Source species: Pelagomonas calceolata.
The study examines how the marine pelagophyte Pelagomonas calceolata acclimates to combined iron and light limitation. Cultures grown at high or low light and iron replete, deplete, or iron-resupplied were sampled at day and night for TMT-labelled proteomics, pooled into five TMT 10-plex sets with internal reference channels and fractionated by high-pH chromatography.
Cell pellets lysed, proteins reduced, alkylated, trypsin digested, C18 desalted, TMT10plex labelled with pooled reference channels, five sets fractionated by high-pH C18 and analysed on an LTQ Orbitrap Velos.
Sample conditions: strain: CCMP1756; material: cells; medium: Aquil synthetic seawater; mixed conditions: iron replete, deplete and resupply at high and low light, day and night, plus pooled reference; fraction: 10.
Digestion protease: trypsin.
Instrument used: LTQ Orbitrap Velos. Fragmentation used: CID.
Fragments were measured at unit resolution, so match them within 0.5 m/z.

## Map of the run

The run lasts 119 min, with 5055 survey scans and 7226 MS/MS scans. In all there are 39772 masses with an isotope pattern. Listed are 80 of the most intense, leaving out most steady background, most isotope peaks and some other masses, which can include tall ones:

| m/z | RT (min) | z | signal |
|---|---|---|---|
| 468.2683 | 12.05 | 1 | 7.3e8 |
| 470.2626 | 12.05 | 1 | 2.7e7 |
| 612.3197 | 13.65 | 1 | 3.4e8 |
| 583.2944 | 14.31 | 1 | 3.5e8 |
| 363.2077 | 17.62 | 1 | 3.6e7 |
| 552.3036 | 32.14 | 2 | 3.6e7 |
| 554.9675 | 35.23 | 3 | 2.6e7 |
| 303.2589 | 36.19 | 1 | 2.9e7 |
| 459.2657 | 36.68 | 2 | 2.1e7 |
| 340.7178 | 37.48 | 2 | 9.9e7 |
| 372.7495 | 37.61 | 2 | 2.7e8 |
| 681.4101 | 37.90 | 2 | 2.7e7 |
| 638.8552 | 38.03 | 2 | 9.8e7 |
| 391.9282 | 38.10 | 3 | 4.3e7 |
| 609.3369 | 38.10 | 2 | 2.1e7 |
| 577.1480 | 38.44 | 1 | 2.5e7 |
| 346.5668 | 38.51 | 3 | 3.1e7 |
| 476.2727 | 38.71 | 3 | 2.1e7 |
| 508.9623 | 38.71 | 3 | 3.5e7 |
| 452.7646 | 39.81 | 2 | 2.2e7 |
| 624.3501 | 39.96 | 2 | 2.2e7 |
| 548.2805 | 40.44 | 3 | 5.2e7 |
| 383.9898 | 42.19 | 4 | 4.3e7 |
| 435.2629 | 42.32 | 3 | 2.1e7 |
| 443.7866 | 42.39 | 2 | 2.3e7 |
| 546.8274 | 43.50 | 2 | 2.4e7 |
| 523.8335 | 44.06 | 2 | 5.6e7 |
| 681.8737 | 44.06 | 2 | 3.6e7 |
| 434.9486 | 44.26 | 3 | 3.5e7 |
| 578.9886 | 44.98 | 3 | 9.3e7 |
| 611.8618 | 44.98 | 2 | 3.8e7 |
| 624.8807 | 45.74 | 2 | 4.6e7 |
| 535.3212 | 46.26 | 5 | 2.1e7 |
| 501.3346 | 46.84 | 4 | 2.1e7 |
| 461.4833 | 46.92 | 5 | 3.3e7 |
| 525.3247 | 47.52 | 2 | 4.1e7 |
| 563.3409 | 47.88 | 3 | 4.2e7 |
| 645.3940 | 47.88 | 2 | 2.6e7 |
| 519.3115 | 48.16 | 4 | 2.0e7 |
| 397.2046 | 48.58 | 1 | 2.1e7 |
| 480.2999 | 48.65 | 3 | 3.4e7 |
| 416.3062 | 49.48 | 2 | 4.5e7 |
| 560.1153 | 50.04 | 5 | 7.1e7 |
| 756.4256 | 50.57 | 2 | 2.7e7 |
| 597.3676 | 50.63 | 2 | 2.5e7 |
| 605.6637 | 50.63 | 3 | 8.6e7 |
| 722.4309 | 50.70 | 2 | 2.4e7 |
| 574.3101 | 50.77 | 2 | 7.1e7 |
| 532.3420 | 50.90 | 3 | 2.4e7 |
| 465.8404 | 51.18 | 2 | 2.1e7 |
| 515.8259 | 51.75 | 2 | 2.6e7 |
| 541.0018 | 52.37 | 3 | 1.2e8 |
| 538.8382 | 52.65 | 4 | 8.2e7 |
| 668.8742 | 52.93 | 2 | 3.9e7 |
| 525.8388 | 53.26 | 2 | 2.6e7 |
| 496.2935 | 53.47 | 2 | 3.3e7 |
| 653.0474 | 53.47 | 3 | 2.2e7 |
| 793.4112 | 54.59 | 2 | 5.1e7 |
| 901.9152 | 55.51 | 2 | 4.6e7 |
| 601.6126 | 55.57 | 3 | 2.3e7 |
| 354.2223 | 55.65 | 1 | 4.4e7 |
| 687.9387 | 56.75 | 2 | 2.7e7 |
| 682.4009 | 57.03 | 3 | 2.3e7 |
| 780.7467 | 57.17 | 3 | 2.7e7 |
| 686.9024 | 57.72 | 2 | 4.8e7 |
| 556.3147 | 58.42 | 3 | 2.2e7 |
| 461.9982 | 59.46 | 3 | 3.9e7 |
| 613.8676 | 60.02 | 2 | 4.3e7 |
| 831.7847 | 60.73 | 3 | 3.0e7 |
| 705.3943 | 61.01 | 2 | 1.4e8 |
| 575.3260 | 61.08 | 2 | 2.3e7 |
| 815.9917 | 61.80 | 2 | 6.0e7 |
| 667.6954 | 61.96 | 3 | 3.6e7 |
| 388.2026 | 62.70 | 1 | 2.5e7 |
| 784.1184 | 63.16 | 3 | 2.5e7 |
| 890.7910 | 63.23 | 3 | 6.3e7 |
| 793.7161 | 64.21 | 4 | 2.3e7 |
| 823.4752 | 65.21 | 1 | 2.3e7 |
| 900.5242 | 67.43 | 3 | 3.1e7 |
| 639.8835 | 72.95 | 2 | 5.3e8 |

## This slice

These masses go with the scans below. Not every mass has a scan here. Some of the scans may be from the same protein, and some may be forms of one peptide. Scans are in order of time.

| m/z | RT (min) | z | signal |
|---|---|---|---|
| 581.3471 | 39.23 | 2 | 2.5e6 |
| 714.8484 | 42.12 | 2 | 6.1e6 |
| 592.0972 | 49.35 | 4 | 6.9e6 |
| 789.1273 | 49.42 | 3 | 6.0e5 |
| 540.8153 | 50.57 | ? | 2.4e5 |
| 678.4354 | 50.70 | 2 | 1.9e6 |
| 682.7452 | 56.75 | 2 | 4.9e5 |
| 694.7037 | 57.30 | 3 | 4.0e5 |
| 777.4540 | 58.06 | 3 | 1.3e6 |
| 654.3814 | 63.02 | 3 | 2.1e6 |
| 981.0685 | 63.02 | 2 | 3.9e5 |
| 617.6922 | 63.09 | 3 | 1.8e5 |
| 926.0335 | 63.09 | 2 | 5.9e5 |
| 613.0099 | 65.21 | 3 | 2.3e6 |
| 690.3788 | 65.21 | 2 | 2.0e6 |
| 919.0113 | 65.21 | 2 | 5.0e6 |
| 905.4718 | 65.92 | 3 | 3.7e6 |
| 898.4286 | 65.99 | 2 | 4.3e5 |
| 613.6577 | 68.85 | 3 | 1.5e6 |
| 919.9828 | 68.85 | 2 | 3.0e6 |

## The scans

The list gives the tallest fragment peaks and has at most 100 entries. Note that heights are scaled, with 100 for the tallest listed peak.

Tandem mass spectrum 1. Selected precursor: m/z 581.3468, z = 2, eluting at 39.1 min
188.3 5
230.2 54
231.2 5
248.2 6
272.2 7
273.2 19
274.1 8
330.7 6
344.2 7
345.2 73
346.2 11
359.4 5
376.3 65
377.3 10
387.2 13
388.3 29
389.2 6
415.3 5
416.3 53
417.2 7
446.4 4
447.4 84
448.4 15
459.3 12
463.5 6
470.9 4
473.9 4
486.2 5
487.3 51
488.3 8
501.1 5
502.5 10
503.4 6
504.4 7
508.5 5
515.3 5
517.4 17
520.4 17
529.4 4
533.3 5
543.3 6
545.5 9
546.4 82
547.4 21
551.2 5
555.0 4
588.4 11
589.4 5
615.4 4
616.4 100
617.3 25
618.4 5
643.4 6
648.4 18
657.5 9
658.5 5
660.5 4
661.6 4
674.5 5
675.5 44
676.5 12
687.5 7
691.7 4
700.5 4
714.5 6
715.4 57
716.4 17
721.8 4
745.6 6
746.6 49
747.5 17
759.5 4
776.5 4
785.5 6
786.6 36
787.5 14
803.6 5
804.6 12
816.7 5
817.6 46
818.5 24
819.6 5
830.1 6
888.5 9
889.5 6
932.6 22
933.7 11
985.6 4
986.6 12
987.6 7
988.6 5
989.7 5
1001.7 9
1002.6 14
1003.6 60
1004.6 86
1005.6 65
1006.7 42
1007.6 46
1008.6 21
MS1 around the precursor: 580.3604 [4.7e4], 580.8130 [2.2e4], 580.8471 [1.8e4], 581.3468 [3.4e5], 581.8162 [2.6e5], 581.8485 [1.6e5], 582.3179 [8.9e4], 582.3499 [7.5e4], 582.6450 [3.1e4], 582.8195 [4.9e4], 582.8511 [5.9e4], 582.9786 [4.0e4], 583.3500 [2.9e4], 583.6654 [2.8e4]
Possible identities: {"[TMT6plex]-DAAEVAK[TMT6plex]": 0.90}
From: CCT-theta (PECAL_6P10660, A0A8J2T2J6)
Fragment assignments: y(1) = 376.3, y(2) = 447.4, y(3) = 546.4, y(4) = 675.5, y(5) = 746.6, y(6) = 817.6, b(1) = 345.2, b(2) = 416.3, b(3) = 487.3, b(4) = 616.4, b(5) = 715.4, b(6) = 786.6, y(3)-NH3 = 529.4, y(4)-H2O = 657.5, a(2) = 388.3, a(3) = 459.3, a(4) = 588.4, y(1) M+1 = 377.3, b(2) M+1 = 417.2, y(2) M+1 = 448.4, b(3) M+1 = 488.3, y(3) M+1 = 547.4, b(4) M+1 = 617.3, y(4) M+1 = 676.5, b(5) M+1 = 716.4, y(5) M+1 = 747.5, b(6) M+1 = 787.5, y(6) M+1 = 818.5

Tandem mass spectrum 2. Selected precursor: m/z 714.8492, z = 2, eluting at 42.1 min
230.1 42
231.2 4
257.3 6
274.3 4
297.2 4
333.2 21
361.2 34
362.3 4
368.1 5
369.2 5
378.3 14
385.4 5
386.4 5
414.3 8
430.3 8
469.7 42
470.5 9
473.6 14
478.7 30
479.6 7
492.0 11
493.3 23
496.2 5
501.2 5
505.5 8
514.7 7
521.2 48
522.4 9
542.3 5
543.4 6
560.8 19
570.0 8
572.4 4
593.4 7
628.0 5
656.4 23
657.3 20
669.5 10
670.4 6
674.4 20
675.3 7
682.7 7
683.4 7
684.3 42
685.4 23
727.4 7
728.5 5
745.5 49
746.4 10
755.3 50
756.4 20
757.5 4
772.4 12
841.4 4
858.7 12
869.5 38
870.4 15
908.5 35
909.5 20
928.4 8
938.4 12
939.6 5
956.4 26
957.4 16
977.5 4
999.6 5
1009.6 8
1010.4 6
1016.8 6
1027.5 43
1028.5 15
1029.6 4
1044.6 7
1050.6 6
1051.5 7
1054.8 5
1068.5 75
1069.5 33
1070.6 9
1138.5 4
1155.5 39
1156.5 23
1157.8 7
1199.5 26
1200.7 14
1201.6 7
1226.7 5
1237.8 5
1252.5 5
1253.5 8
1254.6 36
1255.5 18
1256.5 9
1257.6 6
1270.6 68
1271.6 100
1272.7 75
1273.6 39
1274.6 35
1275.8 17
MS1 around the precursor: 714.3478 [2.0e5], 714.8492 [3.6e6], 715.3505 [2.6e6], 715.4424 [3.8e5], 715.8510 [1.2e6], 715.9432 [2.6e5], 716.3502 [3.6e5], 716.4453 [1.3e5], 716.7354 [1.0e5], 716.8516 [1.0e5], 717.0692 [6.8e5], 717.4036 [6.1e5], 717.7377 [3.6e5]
Possible identities: {"[TMT6plex]-MC[Carbamidomethyl]YANSAQVR": 0.99}
From: 40S ribosomal protein S3a (PCAL00307_LOCUS13193, A0A7S4E908)
Fragment assignments: y(2) = 274.3, y(6) = 674.4, y(7) = 745.5, y(8) = 908.5, y(9) = 1068.5, b(1) = 361.2, b(2) = 521.2, b(3) = 684.3, b(4) = 755.3, b(5) = 869.5, b(6) = 956.4, b(7) = 1027.5, b(8) = 1155.5, b(9) = 1254.6, y(5)-H2O = 542.3, y(9)-NH3 = 1051.5, b(6)-H2O = 938.4, b(7)-H2O = 1009.6, b(8)-NH3 = 1138.5, a(1) = 333.2, a(2) = 493.3, a(5) = 841.4, a(6) = 928.4, a(3) or y(6)-H2O = 656.4, b(1) M+1 = 362.3, b(2) M+1 = 522.4, y(6) M+1 = 675.3, b(3) M+1 = 685.4, y(7) M+1 = 746.4, b(4) M+1 = 756.4, b(5) M+1 = 870.4, y(8) M+1 = 909.5, b(6) M+1 = 957.4, b(7) M+1 = 1028.5, y(9) M+1 = 1069.5, b(8) M+1 = 1156.5, b(9) M+1 = 1255.5

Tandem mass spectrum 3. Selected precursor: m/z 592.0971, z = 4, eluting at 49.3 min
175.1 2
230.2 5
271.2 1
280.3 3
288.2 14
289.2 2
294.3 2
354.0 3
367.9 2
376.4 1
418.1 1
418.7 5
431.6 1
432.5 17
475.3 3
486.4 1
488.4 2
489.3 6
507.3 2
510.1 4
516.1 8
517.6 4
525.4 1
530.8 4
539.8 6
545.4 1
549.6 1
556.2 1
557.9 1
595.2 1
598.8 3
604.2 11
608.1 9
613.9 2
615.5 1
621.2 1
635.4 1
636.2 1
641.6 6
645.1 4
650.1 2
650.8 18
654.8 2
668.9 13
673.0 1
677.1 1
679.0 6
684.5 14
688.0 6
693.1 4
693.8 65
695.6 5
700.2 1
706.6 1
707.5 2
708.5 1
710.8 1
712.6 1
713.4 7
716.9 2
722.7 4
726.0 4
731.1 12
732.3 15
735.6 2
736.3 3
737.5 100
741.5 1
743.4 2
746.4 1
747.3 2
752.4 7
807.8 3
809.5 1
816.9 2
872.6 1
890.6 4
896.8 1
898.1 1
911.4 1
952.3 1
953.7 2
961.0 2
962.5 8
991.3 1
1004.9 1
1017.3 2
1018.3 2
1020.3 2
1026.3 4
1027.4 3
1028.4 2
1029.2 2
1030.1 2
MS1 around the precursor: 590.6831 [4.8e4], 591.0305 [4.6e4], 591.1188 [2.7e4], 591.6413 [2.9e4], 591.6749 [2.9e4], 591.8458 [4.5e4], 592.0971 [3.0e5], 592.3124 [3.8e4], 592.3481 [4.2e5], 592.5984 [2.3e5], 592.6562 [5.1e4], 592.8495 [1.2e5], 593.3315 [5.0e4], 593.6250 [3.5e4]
Possible identities: {"[TMT6plex]-K[TMT6plex]FELTEEQK[TMT6plex]QEIR": 0.99}
From: EF-hand domain-containing protein (PECAL_3P18120, A0A8J2SHF6)
Fragment assignments: y(2) = 288.2, y(6) 2+ = 516.1, y(9) 2+ = 695.6, b(1) 2+ = 294.3, b(2) 2+ = 367.9, b(3) 2+ = 432.5, b(6) 2+ = 604.2, b(8) 2+ = 732.3, b(9) 3+ = 608.1, b(10) 3+ = 650.8, b(11) 3+ = 693.8, b(12) 3+ = 731.1

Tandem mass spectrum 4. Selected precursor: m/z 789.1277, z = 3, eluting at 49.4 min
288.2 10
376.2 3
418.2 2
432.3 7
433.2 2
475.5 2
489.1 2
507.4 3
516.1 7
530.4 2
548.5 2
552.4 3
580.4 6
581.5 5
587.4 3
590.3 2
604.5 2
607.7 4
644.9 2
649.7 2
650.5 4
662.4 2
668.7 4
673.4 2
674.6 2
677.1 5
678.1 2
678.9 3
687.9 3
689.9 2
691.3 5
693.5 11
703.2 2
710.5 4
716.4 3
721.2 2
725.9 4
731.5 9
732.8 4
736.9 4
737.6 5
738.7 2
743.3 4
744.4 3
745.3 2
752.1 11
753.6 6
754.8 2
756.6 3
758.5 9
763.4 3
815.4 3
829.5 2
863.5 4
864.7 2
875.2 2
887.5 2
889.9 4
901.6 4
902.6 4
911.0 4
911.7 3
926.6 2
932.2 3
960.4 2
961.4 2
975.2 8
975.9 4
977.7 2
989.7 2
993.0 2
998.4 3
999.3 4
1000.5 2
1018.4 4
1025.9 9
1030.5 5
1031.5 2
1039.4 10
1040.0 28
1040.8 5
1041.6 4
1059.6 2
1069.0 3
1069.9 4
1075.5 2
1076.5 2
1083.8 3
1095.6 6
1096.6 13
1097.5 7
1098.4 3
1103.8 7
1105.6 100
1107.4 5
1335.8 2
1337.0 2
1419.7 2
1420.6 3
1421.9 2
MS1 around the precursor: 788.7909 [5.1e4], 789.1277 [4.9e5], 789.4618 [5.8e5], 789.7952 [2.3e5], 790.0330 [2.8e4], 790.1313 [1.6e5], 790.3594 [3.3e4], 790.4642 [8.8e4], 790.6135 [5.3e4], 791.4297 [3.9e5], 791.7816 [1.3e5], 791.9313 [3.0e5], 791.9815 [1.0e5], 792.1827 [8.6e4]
Same neutral mass as scan 3, at another charge and at about the same time. Recurring here: that scan's b(11) 3+, b(12) 3+ and y(2).
Possible identities: {"[TMT6plex]-K[TMT6plex]FELTEEQK[TMT6plex]QEIR": 0.99}
From: EF-hand domain-containing protein (PECAL_3P18120, A0A8J2SHF6)
Fragment assignments: y(2) = 288.2, y(5) = 902.6, y(7) 2+ = 580.4, y(10) 2+ = 752.1, b(1) = 587.4, b(3) = 863.5, b(7) = 1335.8, b(10) 2+ = 975.2, b(11) 2+ = 1040.0, b(11) 3+ = 693.5, b(12) 2+ = 1096.6, b(12) 3+ = 731.5, b(3) M+1 = 864.7, b(7) M+1 = 1337.0

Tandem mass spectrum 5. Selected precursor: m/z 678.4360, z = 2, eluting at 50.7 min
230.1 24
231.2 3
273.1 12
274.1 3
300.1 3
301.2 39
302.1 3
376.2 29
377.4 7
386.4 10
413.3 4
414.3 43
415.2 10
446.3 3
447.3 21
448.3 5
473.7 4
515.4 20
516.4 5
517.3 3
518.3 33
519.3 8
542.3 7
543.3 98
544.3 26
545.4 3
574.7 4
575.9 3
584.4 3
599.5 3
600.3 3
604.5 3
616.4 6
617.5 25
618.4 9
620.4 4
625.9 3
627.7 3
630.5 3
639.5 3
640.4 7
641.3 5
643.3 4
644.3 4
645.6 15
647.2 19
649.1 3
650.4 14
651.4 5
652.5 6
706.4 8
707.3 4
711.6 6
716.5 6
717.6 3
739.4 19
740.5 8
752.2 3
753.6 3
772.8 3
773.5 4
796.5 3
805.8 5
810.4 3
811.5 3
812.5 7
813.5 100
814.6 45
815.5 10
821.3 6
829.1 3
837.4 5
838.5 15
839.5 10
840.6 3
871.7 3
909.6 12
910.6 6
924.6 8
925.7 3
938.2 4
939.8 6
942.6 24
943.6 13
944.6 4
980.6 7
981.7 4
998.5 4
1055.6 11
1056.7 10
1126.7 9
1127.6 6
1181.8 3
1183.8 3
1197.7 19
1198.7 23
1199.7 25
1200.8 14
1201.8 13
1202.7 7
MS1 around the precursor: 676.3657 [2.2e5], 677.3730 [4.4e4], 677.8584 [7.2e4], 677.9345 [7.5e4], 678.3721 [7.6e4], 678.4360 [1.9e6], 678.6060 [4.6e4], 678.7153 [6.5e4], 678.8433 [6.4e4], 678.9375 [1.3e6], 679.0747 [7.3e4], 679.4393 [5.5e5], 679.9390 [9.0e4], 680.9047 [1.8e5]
Possible identities: {"[TMT6plex]-AIEPVVAAK[TMT6plex]": 0.99}
From: CCT-theta (PECAL_6P10660, A0A8J2T2J6)
Fragment assignments: y(1) = 376.2, y(2) = 447.3, y(3) = 518.3, y(4) = 617.5, y(5) = 716.5, y(6) = 813.5, y(7) = 942.6, y(8) = 1055.6, b(1) = 301.2, b(2) = 414.3, b(3) = 543.3, b(4) = 640.4, b(5) = 739.4, b(6) = 838.5, b(7) = 909.6, b(8) = 980.6, y(6)-NH3 = 796.5, y(7)-H2O = 924.6, a(1) = 273.1, a(2) = 386.4, a(3) = 515.4, y(1) M+1 = 377.4, b(2) M+1 = 415.2, y(2) M+1 = 448.3, y(3) M+1 = 519.3, b(3) M+1 = 544.3, y(4) M+1 = 618.4, y(5) M+1 = 717.6, b(5) M+1 = 740.5, y(6) M+1 = 814.6, b(6) M+1 = 839.5, b(7) M+1 = 910.6, y(7)-H2O M+1 = 925.7, y(7) M+1 = 943.6, b(8) M+1 = 981.7, y(8) M+1 = 1056.7

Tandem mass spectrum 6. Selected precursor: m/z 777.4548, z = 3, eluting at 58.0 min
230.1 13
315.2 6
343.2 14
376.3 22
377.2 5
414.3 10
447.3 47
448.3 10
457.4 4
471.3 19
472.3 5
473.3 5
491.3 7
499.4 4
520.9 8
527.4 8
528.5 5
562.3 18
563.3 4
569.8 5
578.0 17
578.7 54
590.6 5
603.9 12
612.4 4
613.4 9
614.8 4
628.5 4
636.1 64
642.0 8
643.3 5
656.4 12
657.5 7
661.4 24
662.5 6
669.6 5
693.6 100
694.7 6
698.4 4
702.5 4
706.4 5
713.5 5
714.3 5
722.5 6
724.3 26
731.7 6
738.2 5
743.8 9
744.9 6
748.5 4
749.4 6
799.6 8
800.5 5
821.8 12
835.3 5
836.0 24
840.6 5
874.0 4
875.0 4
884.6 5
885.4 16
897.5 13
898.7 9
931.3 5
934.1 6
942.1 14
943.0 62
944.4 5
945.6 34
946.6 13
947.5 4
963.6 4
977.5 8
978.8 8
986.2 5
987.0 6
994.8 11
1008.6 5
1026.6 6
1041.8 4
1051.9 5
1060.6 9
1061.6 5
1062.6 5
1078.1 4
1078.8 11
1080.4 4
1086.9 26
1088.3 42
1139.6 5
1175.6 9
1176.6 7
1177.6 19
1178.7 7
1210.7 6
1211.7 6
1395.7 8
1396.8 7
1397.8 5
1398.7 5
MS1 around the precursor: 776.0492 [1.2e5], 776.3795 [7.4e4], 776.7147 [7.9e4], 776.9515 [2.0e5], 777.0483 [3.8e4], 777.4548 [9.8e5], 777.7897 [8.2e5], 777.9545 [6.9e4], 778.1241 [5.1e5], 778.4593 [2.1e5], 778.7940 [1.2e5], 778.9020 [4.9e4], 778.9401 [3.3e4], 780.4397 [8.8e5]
Possible identities: {"[TMT6plex]-LQIK[TMT6plex]VDDDGNIVDAK[TMT6plex]": 0.99}
From: Iron-sulfur cluster assembly protein (PECAL_5P11430, A0A8J2SWV2)
Fragment assignments: y(1) = 376.3, y(2) = 447.3, y(3) = 562.3, y(4) = 661.4, y(7) = 945.6, y(8) = 1060.6, y(9) = 1175.6, y(12) 2+ = 874.0, y(14) 2+ = 994.8, b(1) = 343.2, b(2) = 471.3, b(5) 2+ = 520.9, b(6) 2+ = 578.7, b(7) 2+ = 636.1, b(8) 2+ = 693.6, b(11) 2+ = 836.0, b(12) 2+ = 885.4, b(13) 2+ = 943.0, a(1) = 315.2, y(1) M+1 = 377.2, y(2) M+1 = 448.3, b(2) M+1 = 472.3, y(3) M+1 = 563.3, y(4) M+1 = 662.5, y(7) M+1 = 946.6, y(8) M+1 = 1061.6, y(9) M+1 = 1176.6

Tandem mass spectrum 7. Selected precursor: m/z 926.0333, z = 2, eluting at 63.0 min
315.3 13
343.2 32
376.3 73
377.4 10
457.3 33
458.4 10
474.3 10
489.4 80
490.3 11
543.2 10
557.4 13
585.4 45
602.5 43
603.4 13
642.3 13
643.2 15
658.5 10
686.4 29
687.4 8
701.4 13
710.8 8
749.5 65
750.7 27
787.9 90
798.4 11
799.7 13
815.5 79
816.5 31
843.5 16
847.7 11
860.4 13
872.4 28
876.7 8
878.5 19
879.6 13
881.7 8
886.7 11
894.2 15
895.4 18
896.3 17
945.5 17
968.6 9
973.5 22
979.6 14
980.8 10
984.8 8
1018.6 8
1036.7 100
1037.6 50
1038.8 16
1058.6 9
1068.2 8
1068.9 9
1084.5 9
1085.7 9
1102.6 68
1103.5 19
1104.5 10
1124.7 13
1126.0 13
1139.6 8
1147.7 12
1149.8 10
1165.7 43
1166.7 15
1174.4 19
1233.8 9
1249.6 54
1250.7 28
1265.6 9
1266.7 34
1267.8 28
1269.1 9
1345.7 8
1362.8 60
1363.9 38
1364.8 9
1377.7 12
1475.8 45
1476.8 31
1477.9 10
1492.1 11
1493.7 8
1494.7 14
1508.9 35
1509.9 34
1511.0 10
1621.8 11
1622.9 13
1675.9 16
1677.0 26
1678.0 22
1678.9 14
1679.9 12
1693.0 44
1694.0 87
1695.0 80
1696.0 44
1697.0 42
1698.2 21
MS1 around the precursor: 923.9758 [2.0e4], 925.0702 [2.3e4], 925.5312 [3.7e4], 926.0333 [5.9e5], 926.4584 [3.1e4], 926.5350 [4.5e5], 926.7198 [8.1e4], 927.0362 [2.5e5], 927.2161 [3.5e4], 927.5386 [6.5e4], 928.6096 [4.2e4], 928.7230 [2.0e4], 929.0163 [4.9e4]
Possible identities: {"[TMT6plex]-LNQTEGTEFILK[TMT6plex]": 0.99}
From: SAP domain-containing protein (PECAL_2P20200, A0A8J2WVG9)
Fragment assignments: y(1) = 376.3, y(2) = 489.4, y(3) = 602.5, y(4) = 749.5, y(5) = 878.5, y(6) = 979.6, y(7) = 1036.7, y(8) = 1165.7, y(9) = 1266.7, y(11) = 1508.9, b(1) = 343.2, b(2) = 457.3, b(3) = 585.4, b(4) = 686.4, b(5) = 815.5, b(6) = 872.4, b(7) = 973.5, b(8) = 1102.6, b(9) = 1249.6, b(10) = 1362.8, b(11) = 1475.8, y(7)-H2O = 1018.6, y(8)-H2O = 1147.7, y(10)-NH3 = 1377.7, b(5)-NH3 = 798.4, b(8)-H2O = 1084.5, b(10)-NH3 = 1345.7, a(1) = 315.3, a(3) = 557.4, a(4) = 658.5, a(7) = 945.5, y(1) M+1 = 377.4, b(2) M+1 = 458.4, y(3) M+1 = 603.4, b(4) M+1 = 687.4, y(4) M+1 = 750.7, b(5) M+1 = 816.5, y(5) M+1 = 879.6, y(6) M+1 = 980.8, y(7) M+1 = 1037.6, b(8) M+1 = 1103.5, y(8) M+1 = 1166.7, b(9) M+1 = 1250.7, y(9) M+1 = 1267.8, b(10) M+1 = 1363.9, b(11) M+1 = 1476.8, y(11) M+1 = 1509.9

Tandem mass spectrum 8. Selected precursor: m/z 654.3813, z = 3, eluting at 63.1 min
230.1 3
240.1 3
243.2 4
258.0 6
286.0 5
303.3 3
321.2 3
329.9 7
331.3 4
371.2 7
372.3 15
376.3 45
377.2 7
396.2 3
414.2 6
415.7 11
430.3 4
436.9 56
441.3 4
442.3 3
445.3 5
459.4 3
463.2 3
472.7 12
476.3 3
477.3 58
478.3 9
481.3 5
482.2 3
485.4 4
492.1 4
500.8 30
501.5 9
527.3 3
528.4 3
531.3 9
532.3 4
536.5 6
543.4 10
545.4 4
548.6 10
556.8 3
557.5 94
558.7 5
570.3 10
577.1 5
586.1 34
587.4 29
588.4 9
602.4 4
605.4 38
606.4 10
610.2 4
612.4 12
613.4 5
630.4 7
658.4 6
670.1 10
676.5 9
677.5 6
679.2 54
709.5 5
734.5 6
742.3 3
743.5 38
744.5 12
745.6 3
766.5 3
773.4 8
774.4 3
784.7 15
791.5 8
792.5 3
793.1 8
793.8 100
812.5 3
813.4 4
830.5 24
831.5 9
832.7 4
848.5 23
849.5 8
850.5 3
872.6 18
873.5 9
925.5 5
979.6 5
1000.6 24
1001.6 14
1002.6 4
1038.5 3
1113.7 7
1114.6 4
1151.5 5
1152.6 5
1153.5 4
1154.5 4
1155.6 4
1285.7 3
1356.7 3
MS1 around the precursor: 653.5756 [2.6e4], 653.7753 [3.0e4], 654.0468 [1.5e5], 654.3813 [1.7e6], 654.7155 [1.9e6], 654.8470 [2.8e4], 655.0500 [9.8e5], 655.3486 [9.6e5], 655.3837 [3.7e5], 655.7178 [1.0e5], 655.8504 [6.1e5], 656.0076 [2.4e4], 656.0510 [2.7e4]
Possible identities: {"[TMT6plex]-TVTVLEQLGDAQTK[TMT6plex]": 0.99}
From: CCT-theta (PECAL_6P10660, A0A8J2T2J6)
Fragment assignments: y(1) = 376.3, y(2) = 477.3, y(3) = 605.4, y(4) = 676.5, y(5) = 791.5, y(6) = 848.5, y(7) 2+ = 481.3, y(8) 2+ = 545.4, y(12) 2+ = 766.5, b(1) = 331.3, b(2) = 430.3, b(3) = 531.3, b(4) = 630.4, b(5) = 743.5, b(5) 2+ = 372.3, b(6) = 872.6, b(6) 2+ = 436.9, b(7) = 1000.6, b(7) 2+ = 500.8, b(8) = 1113.7, b(8) 2+ = 557.5, b(9) 2+ = 586.1, b(10) = 1285.7, b(11) = 1356.7, b(11) 2+ = 679.2, b(13) 2+ = 793.8, y(2)-H2O = 459.4, y(3)-H2O = 587.4, y(4)-H2O = 658.4, y(5)-H2O = 773.4, y(6)-H2O = 830.5, b(4)-H2O = 612.4, b(8)-H2O 2+ = 548.6, b(11)-H2O 2+ = 670.1, b(13)-H2O 2+ = 784.7, y(1) M+1 = 377.2, y(2) M+1 = 478.3, b(3) M+1 = 532.3, y(3) M+1 = 606.4, b(4)-H2O M+1 = 613.4, b(5) M+1 = 744.5, y(5)-H2O M+1 = 774.4, y(5) M+1 = 792.5, y(6) M+1 = 849.5, b(6) M+1 = 873.5, b(7) M+1 = 1001.6, b(8) M+1 = 1114.6

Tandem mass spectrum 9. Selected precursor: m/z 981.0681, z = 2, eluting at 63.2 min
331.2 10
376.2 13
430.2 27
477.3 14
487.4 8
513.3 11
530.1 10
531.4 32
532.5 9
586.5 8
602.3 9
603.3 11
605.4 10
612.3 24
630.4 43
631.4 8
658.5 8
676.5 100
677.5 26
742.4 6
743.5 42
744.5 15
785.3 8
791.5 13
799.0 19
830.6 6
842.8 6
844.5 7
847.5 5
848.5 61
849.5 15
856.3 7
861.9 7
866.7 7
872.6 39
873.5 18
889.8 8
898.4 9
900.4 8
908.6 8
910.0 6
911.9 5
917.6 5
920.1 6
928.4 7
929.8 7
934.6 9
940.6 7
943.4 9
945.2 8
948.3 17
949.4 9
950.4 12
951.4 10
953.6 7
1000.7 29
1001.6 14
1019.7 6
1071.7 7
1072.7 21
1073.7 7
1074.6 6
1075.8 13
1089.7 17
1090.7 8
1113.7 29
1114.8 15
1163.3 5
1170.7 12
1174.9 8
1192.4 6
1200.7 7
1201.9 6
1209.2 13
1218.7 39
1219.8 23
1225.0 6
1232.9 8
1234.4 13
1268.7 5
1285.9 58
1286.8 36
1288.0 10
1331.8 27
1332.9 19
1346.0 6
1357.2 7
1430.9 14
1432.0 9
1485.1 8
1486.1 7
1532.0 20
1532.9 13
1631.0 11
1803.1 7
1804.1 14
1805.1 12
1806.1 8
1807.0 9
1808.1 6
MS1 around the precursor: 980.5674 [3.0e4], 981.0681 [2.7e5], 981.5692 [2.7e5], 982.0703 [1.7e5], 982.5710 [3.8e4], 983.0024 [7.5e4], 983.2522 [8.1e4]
Same neutral mass as scan 8, at another charge and at about the same time. The peaks in common include scan 8's b(8), b(10), y(1), y(2), y(3), y(4), y(5) and y(6).
Possible identities: {"[TMT6plex]-TVTVLEQLGDAQTK[TMT6plex]": 0.99}
From: CCT-theta (PECAL_6P10660, A0A8J2T2J6)
Fragment assignments: y(1) = 376.2, y(2) = 477.3, y(3) = 605.4, y(4) = 676.5, y(5) = 791.5, y(6) = 848.5, y(8) = 1089.7, y(9) = 1218.7, y(10) = 1331.8, y(11) = 1430.9, y(12) = 1532.0, y(13) = 1631.0, b(1) = 331.2, b(2) = 430.2, b(3) = 531.4, b(4) = 630.4, b(5) = 743.5, b(6) = 872.6, b(7) = 1000.7, b(8) = 1113.7, b(9) = 1170.7, b(10) = 1285.9, y(4)-H2O = 658.5, y(6)-H2O = 830.6, y(8)-H2O = 1071.7, y(8)-NH3 = 1072.7, y(9)-H2O = 1200.7, b(10)-NH3 = 1268.7, b(3) M+1 = 532.5, b(4) M+1 = 631.4, y(4) M+1 = 677.5, b(5) M+1 = 744.5, y(6) M+1 = 849.5, b(6) M+1 = 873.5, b(7) M+1 = 1001.6, y(8)-NH3 M+1 = 1073.7, y(8) M+1 = 1090.7, b(8) M+1 = 1114.8, y(9)-H2O M+1 = 1201.9, y(9) M+1 = 1219.8, b(10) M+1 = 1286.8, y(10) M+1 = 1332.9, y(11) M+1 = 1432.0, y(12) M+1 = 1532.9

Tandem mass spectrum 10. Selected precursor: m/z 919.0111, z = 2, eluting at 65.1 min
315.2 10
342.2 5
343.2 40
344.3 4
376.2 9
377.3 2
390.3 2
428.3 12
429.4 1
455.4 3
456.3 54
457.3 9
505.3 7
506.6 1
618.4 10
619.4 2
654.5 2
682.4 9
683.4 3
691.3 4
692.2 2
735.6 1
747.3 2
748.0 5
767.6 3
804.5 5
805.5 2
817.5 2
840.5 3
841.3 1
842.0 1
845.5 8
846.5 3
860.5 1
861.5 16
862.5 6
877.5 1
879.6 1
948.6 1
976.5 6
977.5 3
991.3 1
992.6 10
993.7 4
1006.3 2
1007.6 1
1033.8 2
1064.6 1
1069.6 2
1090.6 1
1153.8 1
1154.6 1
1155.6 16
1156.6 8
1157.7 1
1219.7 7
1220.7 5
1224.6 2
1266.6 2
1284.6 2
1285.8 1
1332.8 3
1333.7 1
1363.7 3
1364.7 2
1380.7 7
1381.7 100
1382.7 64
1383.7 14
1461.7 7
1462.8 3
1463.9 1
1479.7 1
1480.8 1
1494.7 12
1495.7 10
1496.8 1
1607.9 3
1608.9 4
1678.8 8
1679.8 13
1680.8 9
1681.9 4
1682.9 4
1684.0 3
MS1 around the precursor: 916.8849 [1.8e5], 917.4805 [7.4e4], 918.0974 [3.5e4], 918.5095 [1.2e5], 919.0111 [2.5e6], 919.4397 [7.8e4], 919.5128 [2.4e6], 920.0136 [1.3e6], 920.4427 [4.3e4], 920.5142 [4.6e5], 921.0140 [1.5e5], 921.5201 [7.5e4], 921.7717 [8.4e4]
Possible identities: {"[TMT6plex]-LIPEYMGGEIEK[TMT6plex]": 0.99}
From: 40S ribosomal protein S3a (PCAL00307_LOCUS13193, A0A7S4E908)
Fragment assignments: y(1) = 376.2, y(2) = 505.3, y(3) = 618.4, y(5) = 804.5, y(6) = 861.5, y(7) = 992.6, y(8) = 1155.6, y(10) = 1381.7, y(10) 2+ = 691.3, y(11) = 1494.7, y(11) 2+ = 748.0, b(1) = 343.2, b(2) = 456.3, b(4) = 682.4, b(5) = 845.5, b(6) = 976.5, b(9) = 1219.7, b(10) = 1332.8, b(11) = 1461.7, y(10)-H2O = 1363.7, a(1) = 315.2, a(2) = 428.3, a(5) = 817.5, y(1) M+1 = 377.3, b(2) M+1 = 457.3, y(3) M+1 = 619.4, b(4) M+1 = 683.4, y(5) M+1 = 805.5, b(5) M+1 = 846.5, y(6) M+1 = 862.5, b(6) M+1 = 977.5, y(7) M+1 = 993.7, y(8) M+1 = 1156.6, b(9) M+1 = 1220.7, b(10) M+1 = 1333.7, y(10) M+1 = 1382.7, b(11) M+1 = 1462.8, y(11) M+1 = 1495.7

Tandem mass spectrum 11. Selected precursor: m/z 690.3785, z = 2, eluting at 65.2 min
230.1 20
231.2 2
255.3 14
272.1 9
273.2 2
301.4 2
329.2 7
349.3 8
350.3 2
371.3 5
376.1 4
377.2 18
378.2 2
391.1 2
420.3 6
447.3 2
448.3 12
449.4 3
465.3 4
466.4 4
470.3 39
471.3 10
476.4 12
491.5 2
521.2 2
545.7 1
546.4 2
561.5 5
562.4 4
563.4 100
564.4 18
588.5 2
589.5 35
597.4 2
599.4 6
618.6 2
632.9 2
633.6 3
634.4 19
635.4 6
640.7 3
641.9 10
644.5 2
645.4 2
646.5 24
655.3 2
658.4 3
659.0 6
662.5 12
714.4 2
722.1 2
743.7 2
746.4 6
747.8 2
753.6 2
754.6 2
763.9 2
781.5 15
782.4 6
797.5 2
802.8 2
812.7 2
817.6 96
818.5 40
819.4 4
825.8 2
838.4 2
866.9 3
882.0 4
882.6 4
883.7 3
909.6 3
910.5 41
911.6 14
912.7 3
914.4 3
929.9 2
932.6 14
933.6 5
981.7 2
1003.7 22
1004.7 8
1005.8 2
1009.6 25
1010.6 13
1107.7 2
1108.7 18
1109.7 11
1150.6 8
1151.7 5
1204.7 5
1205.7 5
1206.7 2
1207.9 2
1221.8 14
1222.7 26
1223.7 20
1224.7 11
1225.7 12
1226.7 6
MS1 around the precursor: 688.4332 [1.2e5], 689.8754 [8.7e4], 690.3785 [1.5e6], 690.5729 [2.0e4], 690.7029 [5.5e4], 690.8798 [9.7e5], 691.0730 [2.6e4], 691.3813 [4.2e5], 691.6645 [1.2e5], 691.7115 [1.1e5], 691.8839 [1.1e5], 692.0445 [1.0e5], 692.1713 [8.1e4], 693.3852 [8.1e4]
Possible identities: {"[TMT6plex]-FADAFEVVPR": 0.99}
From: CCT-theta (PECAL_6P10660, A0A8J2T2J6)
Fragment assignments: y(2) = 272.1, y(3) = 371.3, y(4) = 470.3, y(5) = 599.4, y(6) = 746.4, y(7) = 817.6, y(8) = 932.6, y(9) = 1003.7, b(1) = 377.2, b(2) = 448.3, b(3) = 563.4, b(4) = 634.4, b(5) = 781.5, b(6) = 910.5, b(7) = 1009.6, b(8) = 1108.7, b(9) = 1205.7, y(2)-NH3 = 255.3, a(1) = 349.3, a(2) = 420.3, b(1) M+1 = 378.2, b(2) M+1 = 449.4, y(4) M+1 = 471.3, b(3) M+1 = 564.4, b(4) M+1 = 635.4, b(5) M+1 = 782.4, y(7) M+1 = 818.5, b(6) M+1 = 911.6, y(8) M+1 = 933.6, y(9) M+1 = 1004.7, b(7) M+1 = 1010.6, b(8) M+1 = 1109.7, b(9) M+1 = 1206.7

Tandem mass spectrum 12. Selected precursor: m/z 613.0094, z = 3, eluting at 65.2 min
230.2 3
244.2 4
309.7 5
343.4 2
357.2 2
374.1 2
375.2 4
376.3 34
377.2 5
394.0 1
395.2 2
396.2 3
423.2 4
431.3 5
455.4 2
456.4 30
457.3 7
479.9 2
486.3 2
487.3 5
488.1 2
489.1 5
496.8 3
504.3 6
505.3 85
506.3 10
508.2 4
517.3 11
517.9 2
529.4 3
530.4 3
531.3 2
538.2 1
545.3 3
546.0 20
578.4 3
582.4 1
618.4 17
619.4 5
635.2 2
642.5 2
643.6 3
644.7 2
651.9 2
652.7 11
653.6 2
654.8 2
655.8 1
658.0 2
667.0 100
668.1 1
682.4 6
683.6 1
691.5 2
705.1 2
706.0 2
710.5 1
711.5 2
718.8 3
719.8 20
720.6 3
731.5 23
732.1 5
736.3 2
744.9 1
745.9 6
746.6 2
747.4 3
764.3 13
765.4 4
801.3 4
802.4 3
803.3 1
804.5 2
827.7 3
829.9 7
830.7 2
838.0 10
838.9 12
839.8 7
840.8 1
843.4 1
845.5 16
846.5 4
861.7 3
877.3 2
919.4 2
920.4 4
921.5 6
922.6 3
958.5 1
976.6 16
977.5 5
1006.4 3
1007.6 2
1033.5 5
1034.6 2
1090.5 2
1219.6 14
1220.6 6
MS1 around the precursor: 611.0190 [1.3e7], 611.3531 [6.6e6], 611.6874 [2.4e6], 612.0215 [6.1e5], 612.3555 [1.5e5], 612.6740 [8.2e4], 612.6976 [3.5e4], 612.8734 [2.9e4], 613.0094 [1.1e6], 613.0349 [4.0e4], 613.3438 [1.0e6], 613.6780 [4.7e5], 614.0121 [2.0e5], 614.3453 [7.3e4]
Same neutral mass as scan 10, in a different charge state and at about the same time. The peaks in common include that scan's b(2), b(5), b(6), b(9), y(1), y(2), y(3) and y(5).
Possible identities: {"[TMT6plex]-LIPEYMGGEIEK[TMT6plex]": 0.99}
From: 40S ribosomal protein S3a (PCAL00307_LOCUS13193, A0A7S4E908)
Fragment assignments: y(1) = 376.3, y(2) = 505.3, y(3) = 618.4, y(3) 2+ = 309.7, y(4) = 747.4, y(5) = 804.5, y(6) 2+ = 431.3, y(7) 2+ = 496.8, y(8) 2+ = 578.4, b(1) = 343.4, b(2) = 456.4, b(5) = 845.5, b(6) = 976.6, b(7) = 1033.5, b(7) 2+ = 517.3, b(8) = 1090.5, b(8) 2+ = 546.0, b(9) = 1219.6, b(10) 2+ = 667.0, b(11) 2+ = 731.5, y(2)-H2O = 487.3, y(1) M+1 = 377.2, b(2) M+1 = 457.3, y(2)-H2O M+1 = 488.1, y(2) M+1 = 506.3, y(3) M+1 = 619.4, b(5) M+1 = 846.5, b(6) M+1 = 977.5, b(7) M+1 = 1034.6, b(9) M+1 = 1220.6

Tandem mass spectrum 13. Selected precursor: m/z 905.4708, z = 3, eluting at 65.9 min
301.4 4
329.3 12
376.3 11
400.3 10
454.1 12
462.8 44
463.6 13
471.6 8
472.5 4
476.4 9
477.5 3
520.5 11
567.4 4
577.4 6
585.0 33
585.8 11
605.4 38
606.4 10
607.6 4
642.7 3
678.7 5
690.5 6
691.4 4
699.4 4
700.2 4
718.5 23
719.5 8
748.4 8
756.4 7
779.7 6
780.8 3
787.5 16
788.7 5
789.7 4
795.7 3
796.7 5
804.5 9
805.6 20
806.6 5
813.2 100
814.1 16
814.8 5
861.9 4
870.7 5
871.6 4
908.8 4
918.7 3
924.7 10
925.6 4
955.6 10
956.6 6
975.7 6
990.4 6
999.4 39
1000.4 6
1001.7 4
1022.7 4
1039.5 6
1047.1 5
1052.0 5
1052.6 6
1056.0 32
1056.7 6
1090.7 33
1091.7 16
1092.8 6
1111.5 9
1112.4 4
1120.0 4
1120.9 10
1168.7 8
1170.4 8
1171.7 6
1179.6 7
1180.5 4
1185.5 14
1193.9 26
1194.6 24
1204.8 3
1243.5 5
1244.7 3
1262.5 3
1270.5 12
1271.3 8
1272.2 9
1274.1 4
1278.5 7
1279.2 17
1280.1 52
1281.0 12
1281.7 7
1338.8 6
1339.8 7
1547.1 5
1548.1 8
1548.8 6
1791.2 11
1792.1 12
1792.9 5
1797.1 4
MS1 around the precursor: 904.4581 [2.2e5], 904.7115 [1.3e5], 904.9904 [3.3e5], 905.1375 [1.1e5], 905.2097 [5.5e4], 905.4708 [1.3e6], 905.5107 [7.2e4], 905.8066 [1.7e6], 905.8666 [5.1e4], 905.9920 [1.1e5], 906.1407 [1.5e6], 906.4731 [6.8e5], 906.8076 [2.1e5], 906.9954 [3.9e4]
Possible identities: {"[TMT6plex]-VFEISLGDLNNDEDQTYRK[TMT6plex]": 0.99}
From: 40S ribosomal protein S3a (PCAL00307_LOCUS13193, A0A7S4E908)
Fragment assignments: y(1) = 376.3, y(4) = 796.7, y(5) = 924.7, y(5) 2+ = 462.8, y(6) 2+ = 520.5, y(7) = 1168.7, y(7) 2+ = 585.0, y(9) 2+ = 699.4, y(10) 2+ = 756.4, y(11) 2+ = 813.2, y(12) 2+ = 870.7, y(14) 2+ = 955.6, y(15) 2+ = 999.4, y(16) 2+ = 1056.0, y(18) 2+ = 1193.9, b(1) = 329.3, b(2) = 476.4, b(3) = 605.4, b(4) = 718.5, b(5) = 805.6, b(6) = 918.7, b(7) = 975.7, b(8) = 1090.7, y(6)-NH3 = 1022.7, b(5)-H2O = 787.5, b(16)-H2O 2+ = 1001.7, a(1) = 301.4, a(3) = 577.4, b(2) M+1 = 477.5, b(3) M+1 = 606.4, b(4) M+1 = 719.5, b(5)-H2O M+1 = 788.7, b(5) M+1 = 806.6, y(5) M+1 = 925.6, b(8) M+1 = 1091.7

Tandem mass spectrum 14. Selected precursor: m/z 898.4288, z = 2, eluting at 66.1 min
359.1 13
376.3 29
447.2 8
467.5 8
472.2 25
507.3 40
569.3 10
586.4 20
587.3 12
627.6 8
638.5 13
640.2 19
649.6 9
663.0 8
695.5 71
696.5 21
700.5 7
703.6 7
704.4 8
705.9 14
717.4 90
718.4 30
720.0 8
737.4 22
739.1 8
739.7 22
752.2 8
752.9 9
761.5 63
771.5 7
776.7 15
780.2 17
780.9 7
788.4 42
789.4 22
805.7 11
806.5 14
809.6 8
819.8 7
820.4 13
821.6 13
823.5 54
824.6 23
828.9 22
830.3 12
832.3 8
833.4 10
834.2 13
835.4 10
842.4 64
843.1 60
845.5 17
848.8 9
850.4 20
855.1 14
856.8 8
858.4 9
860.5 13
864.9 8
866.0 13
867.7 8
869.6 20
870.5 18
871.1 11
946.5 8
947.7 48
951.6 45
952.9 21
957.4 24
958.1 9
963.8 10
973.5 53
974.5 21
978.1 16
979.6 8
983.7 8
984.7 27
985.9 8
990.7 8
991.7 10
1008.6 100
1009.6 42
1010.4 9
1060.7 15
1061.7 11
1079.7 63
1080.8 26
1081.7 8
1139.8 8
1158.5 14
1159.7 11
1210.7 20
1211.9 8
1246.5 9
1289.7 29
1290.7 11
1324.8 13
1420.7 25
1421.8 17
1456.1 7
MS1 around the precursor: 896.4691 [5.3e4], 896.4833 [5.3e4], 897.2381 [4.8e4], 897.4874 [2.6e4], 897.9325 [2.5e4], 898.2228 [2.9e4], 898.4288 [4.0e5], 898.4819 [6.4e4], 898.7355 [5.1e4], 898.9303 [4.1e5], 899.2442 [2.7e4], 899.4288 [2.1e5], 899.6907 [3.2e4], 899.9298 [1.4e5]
Possible identities: {"[Acetyl]-AMNLNMAGGAQGMMK[TMT6plex]": 0.99}
From: CCT-theta (PECAL_6P10660, A0A8J2T2J6)
Fragment assignments: y(1) = 376.3, y(2) = 507.3, y(3) = 638.5, y(4) = 695.5, y(5) = 823.5, y(7) = 951.6, y(8) = 1008.6, y(9) = 1079.7, y(10) = 1210.7, y(11) = 1324.8, y(11) 2+ = 663.0, y(13) 2+ = 776.7, b(3) = 359.1, b(4) = 472.2, b(5) = 586.4, b(6) = 717.4, b(7) = 788.4, b(8) = 845.5, b(10) = 973.5, b(12) = 1158.5, b(13) = 1289.7, b(14) = 1420.7, y(5)-NH3 = 806.5, b(5)-NH3 = 569.3, b(6)-NH3 = 700.5, b(7)-NH3 = 771.5, y(4) M+1 = 696.5, b(6) M+1 = 718.4, b(7) M+1 = 789.4, y(5) M+1 = 824.6, b(10) M+1 = 974.5, y(8) M+1 = 1009.6, y(9) M+1 = 1080.8, b(12) M+1 = 1159.7, b(13) M+1 = 1290.7, b(14) M+1 = 1421.8

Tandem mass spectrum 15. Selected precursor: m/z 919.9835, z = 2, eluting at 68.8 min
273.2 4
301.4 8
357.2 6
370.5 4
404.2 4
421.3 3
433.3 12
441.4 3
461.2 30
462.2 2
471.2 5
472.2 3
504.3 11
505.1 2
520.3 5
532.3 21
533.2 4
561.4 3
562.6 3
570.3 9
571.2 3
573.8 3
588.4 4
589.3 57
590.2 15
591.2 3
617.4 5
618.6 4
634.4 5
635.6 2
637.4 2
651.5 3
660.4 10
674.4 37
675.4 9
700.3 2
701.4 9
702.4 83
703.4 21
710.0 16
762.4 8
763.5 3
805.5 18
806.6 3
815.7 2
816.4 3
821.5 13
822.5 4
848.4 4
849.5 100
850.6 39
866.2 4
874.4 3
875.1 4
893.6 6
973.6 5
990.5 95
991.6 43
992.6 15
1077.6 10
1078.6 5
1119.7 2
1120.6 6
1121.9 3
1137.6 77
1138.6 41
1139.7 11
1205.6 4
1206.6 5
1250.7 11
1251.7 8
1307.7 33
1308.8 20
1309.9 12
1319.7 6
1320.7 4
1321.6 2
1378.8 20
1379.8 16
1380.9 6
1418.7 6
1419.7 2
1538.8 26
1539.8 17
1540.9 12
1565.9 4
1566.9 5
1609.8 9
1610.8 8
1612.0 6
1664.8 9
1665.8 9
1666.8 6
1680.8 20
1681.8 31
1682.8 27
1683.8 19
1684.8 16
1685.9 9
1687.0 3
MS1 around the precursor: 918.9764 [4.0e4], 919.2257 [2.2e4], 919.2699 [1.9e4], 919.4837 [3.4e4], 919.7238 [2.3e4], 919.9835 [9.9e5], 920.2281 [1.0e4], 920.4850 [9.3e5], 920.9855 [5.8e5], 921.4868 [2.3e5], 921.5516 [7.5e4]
Possible identities: {"[TMT6plex]-AC[Carbamidomethyl]AGIFPMQNVFVR": 0.99}
From: 40S ribosomal protein S3a (PCAL00307_LOCUS13193, A0A7S4E908)
Fragment assignments: y(3) = 421.3, y(4) = 520.3, y(5) = 634.4, y(6) = 762.4, y(7) = 893.6, y(8) = 990.5, y(9) = 1137.6, y(10) = 1250.7, y(11) = 1307.7, y(12) = 1378.8, y(13) = 1538.8, b(1) = 301.4, b(2) = 461.2, b(3) = 532.3, b(4) = 589.3, b(5) = 702.4, b(6) = 849.5, b(8) = 1077.6, b(9) = 1205.6, b(10) = 1319.7, b(11) = 1418.7, b(13) = 1664.8, y(3)-NH3 = 404.2, y(5)-NH3 = 617.4, y(8)-NH3 = 973.6, y(9)-NH3 = 1120.6, a(1) = 273.2, a(2) = 433.3, a(3) = 504.3, a(4) = 561.4, a(5) = 674.4, a(6) = 821.5, b(2) M+1 = 462.2, b(3) M+1 = 533.2, b(4) M+1 = 590.2, y(5) M+1 = 635.6, b(5) M+1 = 703.4, y(6) M+1 = 763.5, b(6) M+1 = 850.6, y(8) M+1 = 991.6, b(8) M+1 = 1078.6, y(9) M+1 = 1138.6, y(10) M+1 = 1251.7, y(11) M+1 = 1308.8, b(10) M+1 = 1320.7, y(12) M+1 = 1379.8, b(11) M+1 = 1419.7, y(13) M+1 = 1539.8, b(13) M+1 = 1665.8

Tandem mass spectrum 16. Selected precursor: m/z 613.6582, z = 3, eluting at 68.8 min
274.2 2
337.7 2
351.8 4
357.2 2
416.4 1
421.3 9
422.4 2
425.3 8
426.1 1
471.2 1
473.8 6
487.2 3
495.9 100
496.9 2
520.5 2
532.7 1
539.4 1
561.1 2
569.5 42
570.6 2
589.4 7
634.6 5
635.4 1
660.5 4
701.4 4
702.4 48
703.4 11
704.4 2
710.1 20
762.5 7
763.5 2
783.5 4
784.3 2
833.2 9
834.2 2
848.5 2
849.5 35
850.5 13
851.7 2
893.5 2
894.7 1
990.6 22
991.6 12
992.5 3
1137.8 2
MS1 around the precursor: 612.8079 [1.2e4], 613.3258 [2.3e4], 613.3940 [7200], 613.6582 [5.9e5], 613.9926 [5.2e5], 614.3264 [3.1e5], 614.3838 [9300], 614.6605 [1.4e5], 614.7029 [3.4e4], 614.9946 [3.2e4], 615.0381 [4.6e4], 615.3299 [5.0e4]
Same neutral mass as scan 15, at another charge and at about the same time. Recurring here: that scan's b(4), b(5), b(6), y(3), y(5), y(6), y(7) and y(8).
Possible identities: {"[TMT6plex]-AC[Carbamidomethyl]AGIFPMQNVFVR": 0.99}
From: 40S ribosomal protein S3a (PCAL00307_LOCUS13193, A0A7S4E908)
Fragment assignments: y(3) = 421.3, y(5) = 634.6, y(6) = 762.5, y(7) = 893.5, y(8) = 990.6, y(8) 2+ = 495.9, y(9) 2+ = 569.5, b(4) = 589.4, b(5) = 702.4, b(5) 2+ = 351.8, b(6) = 849.5, b(6) 2+ = 425.3, b(7) 2+ = 473.8, b(10) 2+ = 660.5, b(11) 2+ = 710.1, b(12) 2+ = 783.5, b(13) 2+ = 833.2, y(3) M+1 = 422.4, y(5) M+1 = 635.4, b(5) M+1 = 703.4, y(6) M+1 = 763.5, b(6) M+1 = 850.5, y(7) M+1 = 894.7, y(8) M+1 = 991.6

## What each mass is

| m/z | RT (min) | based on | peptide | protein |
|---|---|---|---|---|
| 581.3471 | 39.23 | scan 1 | [TMT6plex]-DAAEVAK[TMT6plex] | CCT-theta (A0A8J2T2J6) |
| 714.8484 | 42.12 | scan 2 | [TMT6plex]-MC[Carbamidomethyl]YANSAQVR | 40S ribosomal protein S3a (A0A7S4E908) |
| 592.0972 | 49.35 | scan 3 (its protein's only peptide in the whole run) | [TMT6plex]-K[TMT6plex]FELTEEQK[TMT6plex]QEIR | EF-hand domain-containing protein (A0A8J2SHF6) (rests on one peptide) |
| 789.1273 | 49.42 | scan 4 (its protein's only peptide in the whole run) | [TMT6plex]-K[TMT6plex]FELTEEQK[TMT6plex]QEIR | EF-hand domain-containing protein (A0A8J2SHF6) (rests on one peptide) |
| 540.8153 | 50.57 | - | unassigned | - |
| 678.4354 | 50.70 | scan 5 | [TMT6plex]-AIEPVVAAK[TMT6plex] | CCT-theta (A0A8J2T2J6) |
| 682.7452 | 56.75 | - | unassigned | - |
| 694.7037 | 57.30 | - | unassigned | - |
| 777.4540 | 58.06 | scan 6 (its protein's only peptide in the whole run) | [TMT6plex]-LQIK[TMT6plex]VDDDGNIVDAK[TMT6plex] | Iron-sulfur cluster assembly protein (A0A8J2SWV2) (rests on one peptide) |
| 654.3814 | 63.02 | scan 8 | [TMT6plex]-TVTVLEQLGDAQTK[TMT6plex] | CCT-theta (A0A8J2T2J6) |
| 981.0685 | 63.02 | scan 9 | [TMT6plex]-TVTVLEQLGDAQTK[TMT6plex] | CCT-theta (A0A8J2T2J6) |
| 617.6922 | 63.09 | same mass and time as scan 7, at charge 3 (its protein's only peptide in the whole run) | [TMT6plex]-LNQTEGTEFILK[TMT6plex] | SAP domain-containing protein (A0A8J2WVG9) (rests on one peptide) |
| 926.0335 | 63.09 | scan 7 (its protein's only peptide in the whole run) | [TMT6plex]-LNQTEGTEFILK[TMT6plex] | SAP domain-containing protein (A0A8J2WVG9) (rests on one peptide) |
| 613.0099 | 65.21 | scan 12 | [TMT6plex]-LIPEYMGGEIEK[TMT6plex] | 40S ribosomal protein S3a (A0A7S4E908) |
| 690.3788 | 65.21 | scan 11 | [TMT6plex]-FADAFEVVPR | CCT-theta (A0A8J2T2J6) |
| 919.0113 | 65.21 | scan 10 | [TMT6plex]-LIPEYMGGEIEK[TMT6plex] | 40S ribosomal protein S3a (A0A7S4E908) |
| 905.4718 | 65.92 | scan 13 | [TMT6plex]-VFEISLGDLNNDEDQTYRK[TMT6plex] | 40S ribosomal protein S3a (A0A7S4E908) |
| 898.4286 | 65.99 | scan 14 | [Acetyl]-AMNLNMAGGAQGMMK[TMT6plex] | CCT-theta (A0A8J2T2J6) |
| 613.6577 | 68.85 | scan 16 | [TMT6plex]-AC[Carbamidomethyl]AGIFPMQNVFVR | 40S ribosomal protein S3a (A0A7S4E908) |
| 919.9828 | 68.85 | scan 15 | [TMT6plex]-AC[Carbamidomethyl]AGIFPMQNVFVR | 40S ribosomal protein S3a (A0A7S4E908) |

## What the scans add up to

- Scans 1, 5, 8, 9, 11 and 14: 5 peptides of CCT-theta (PECAL_6P10660, A0A8J2T2J6). These scans cover residues 2-16, 156-171, 363-376 and 446-455 of its 538 residues.
- Scans 2, 10, 12, 13, 15 and 16: 4 peptides of 40S ribosomal protein S3a (PCAL00307_LOCUS13193, A0A7S4E908). These scans cover residues 91-109, 179-188 and 214-239 of its 293 residues.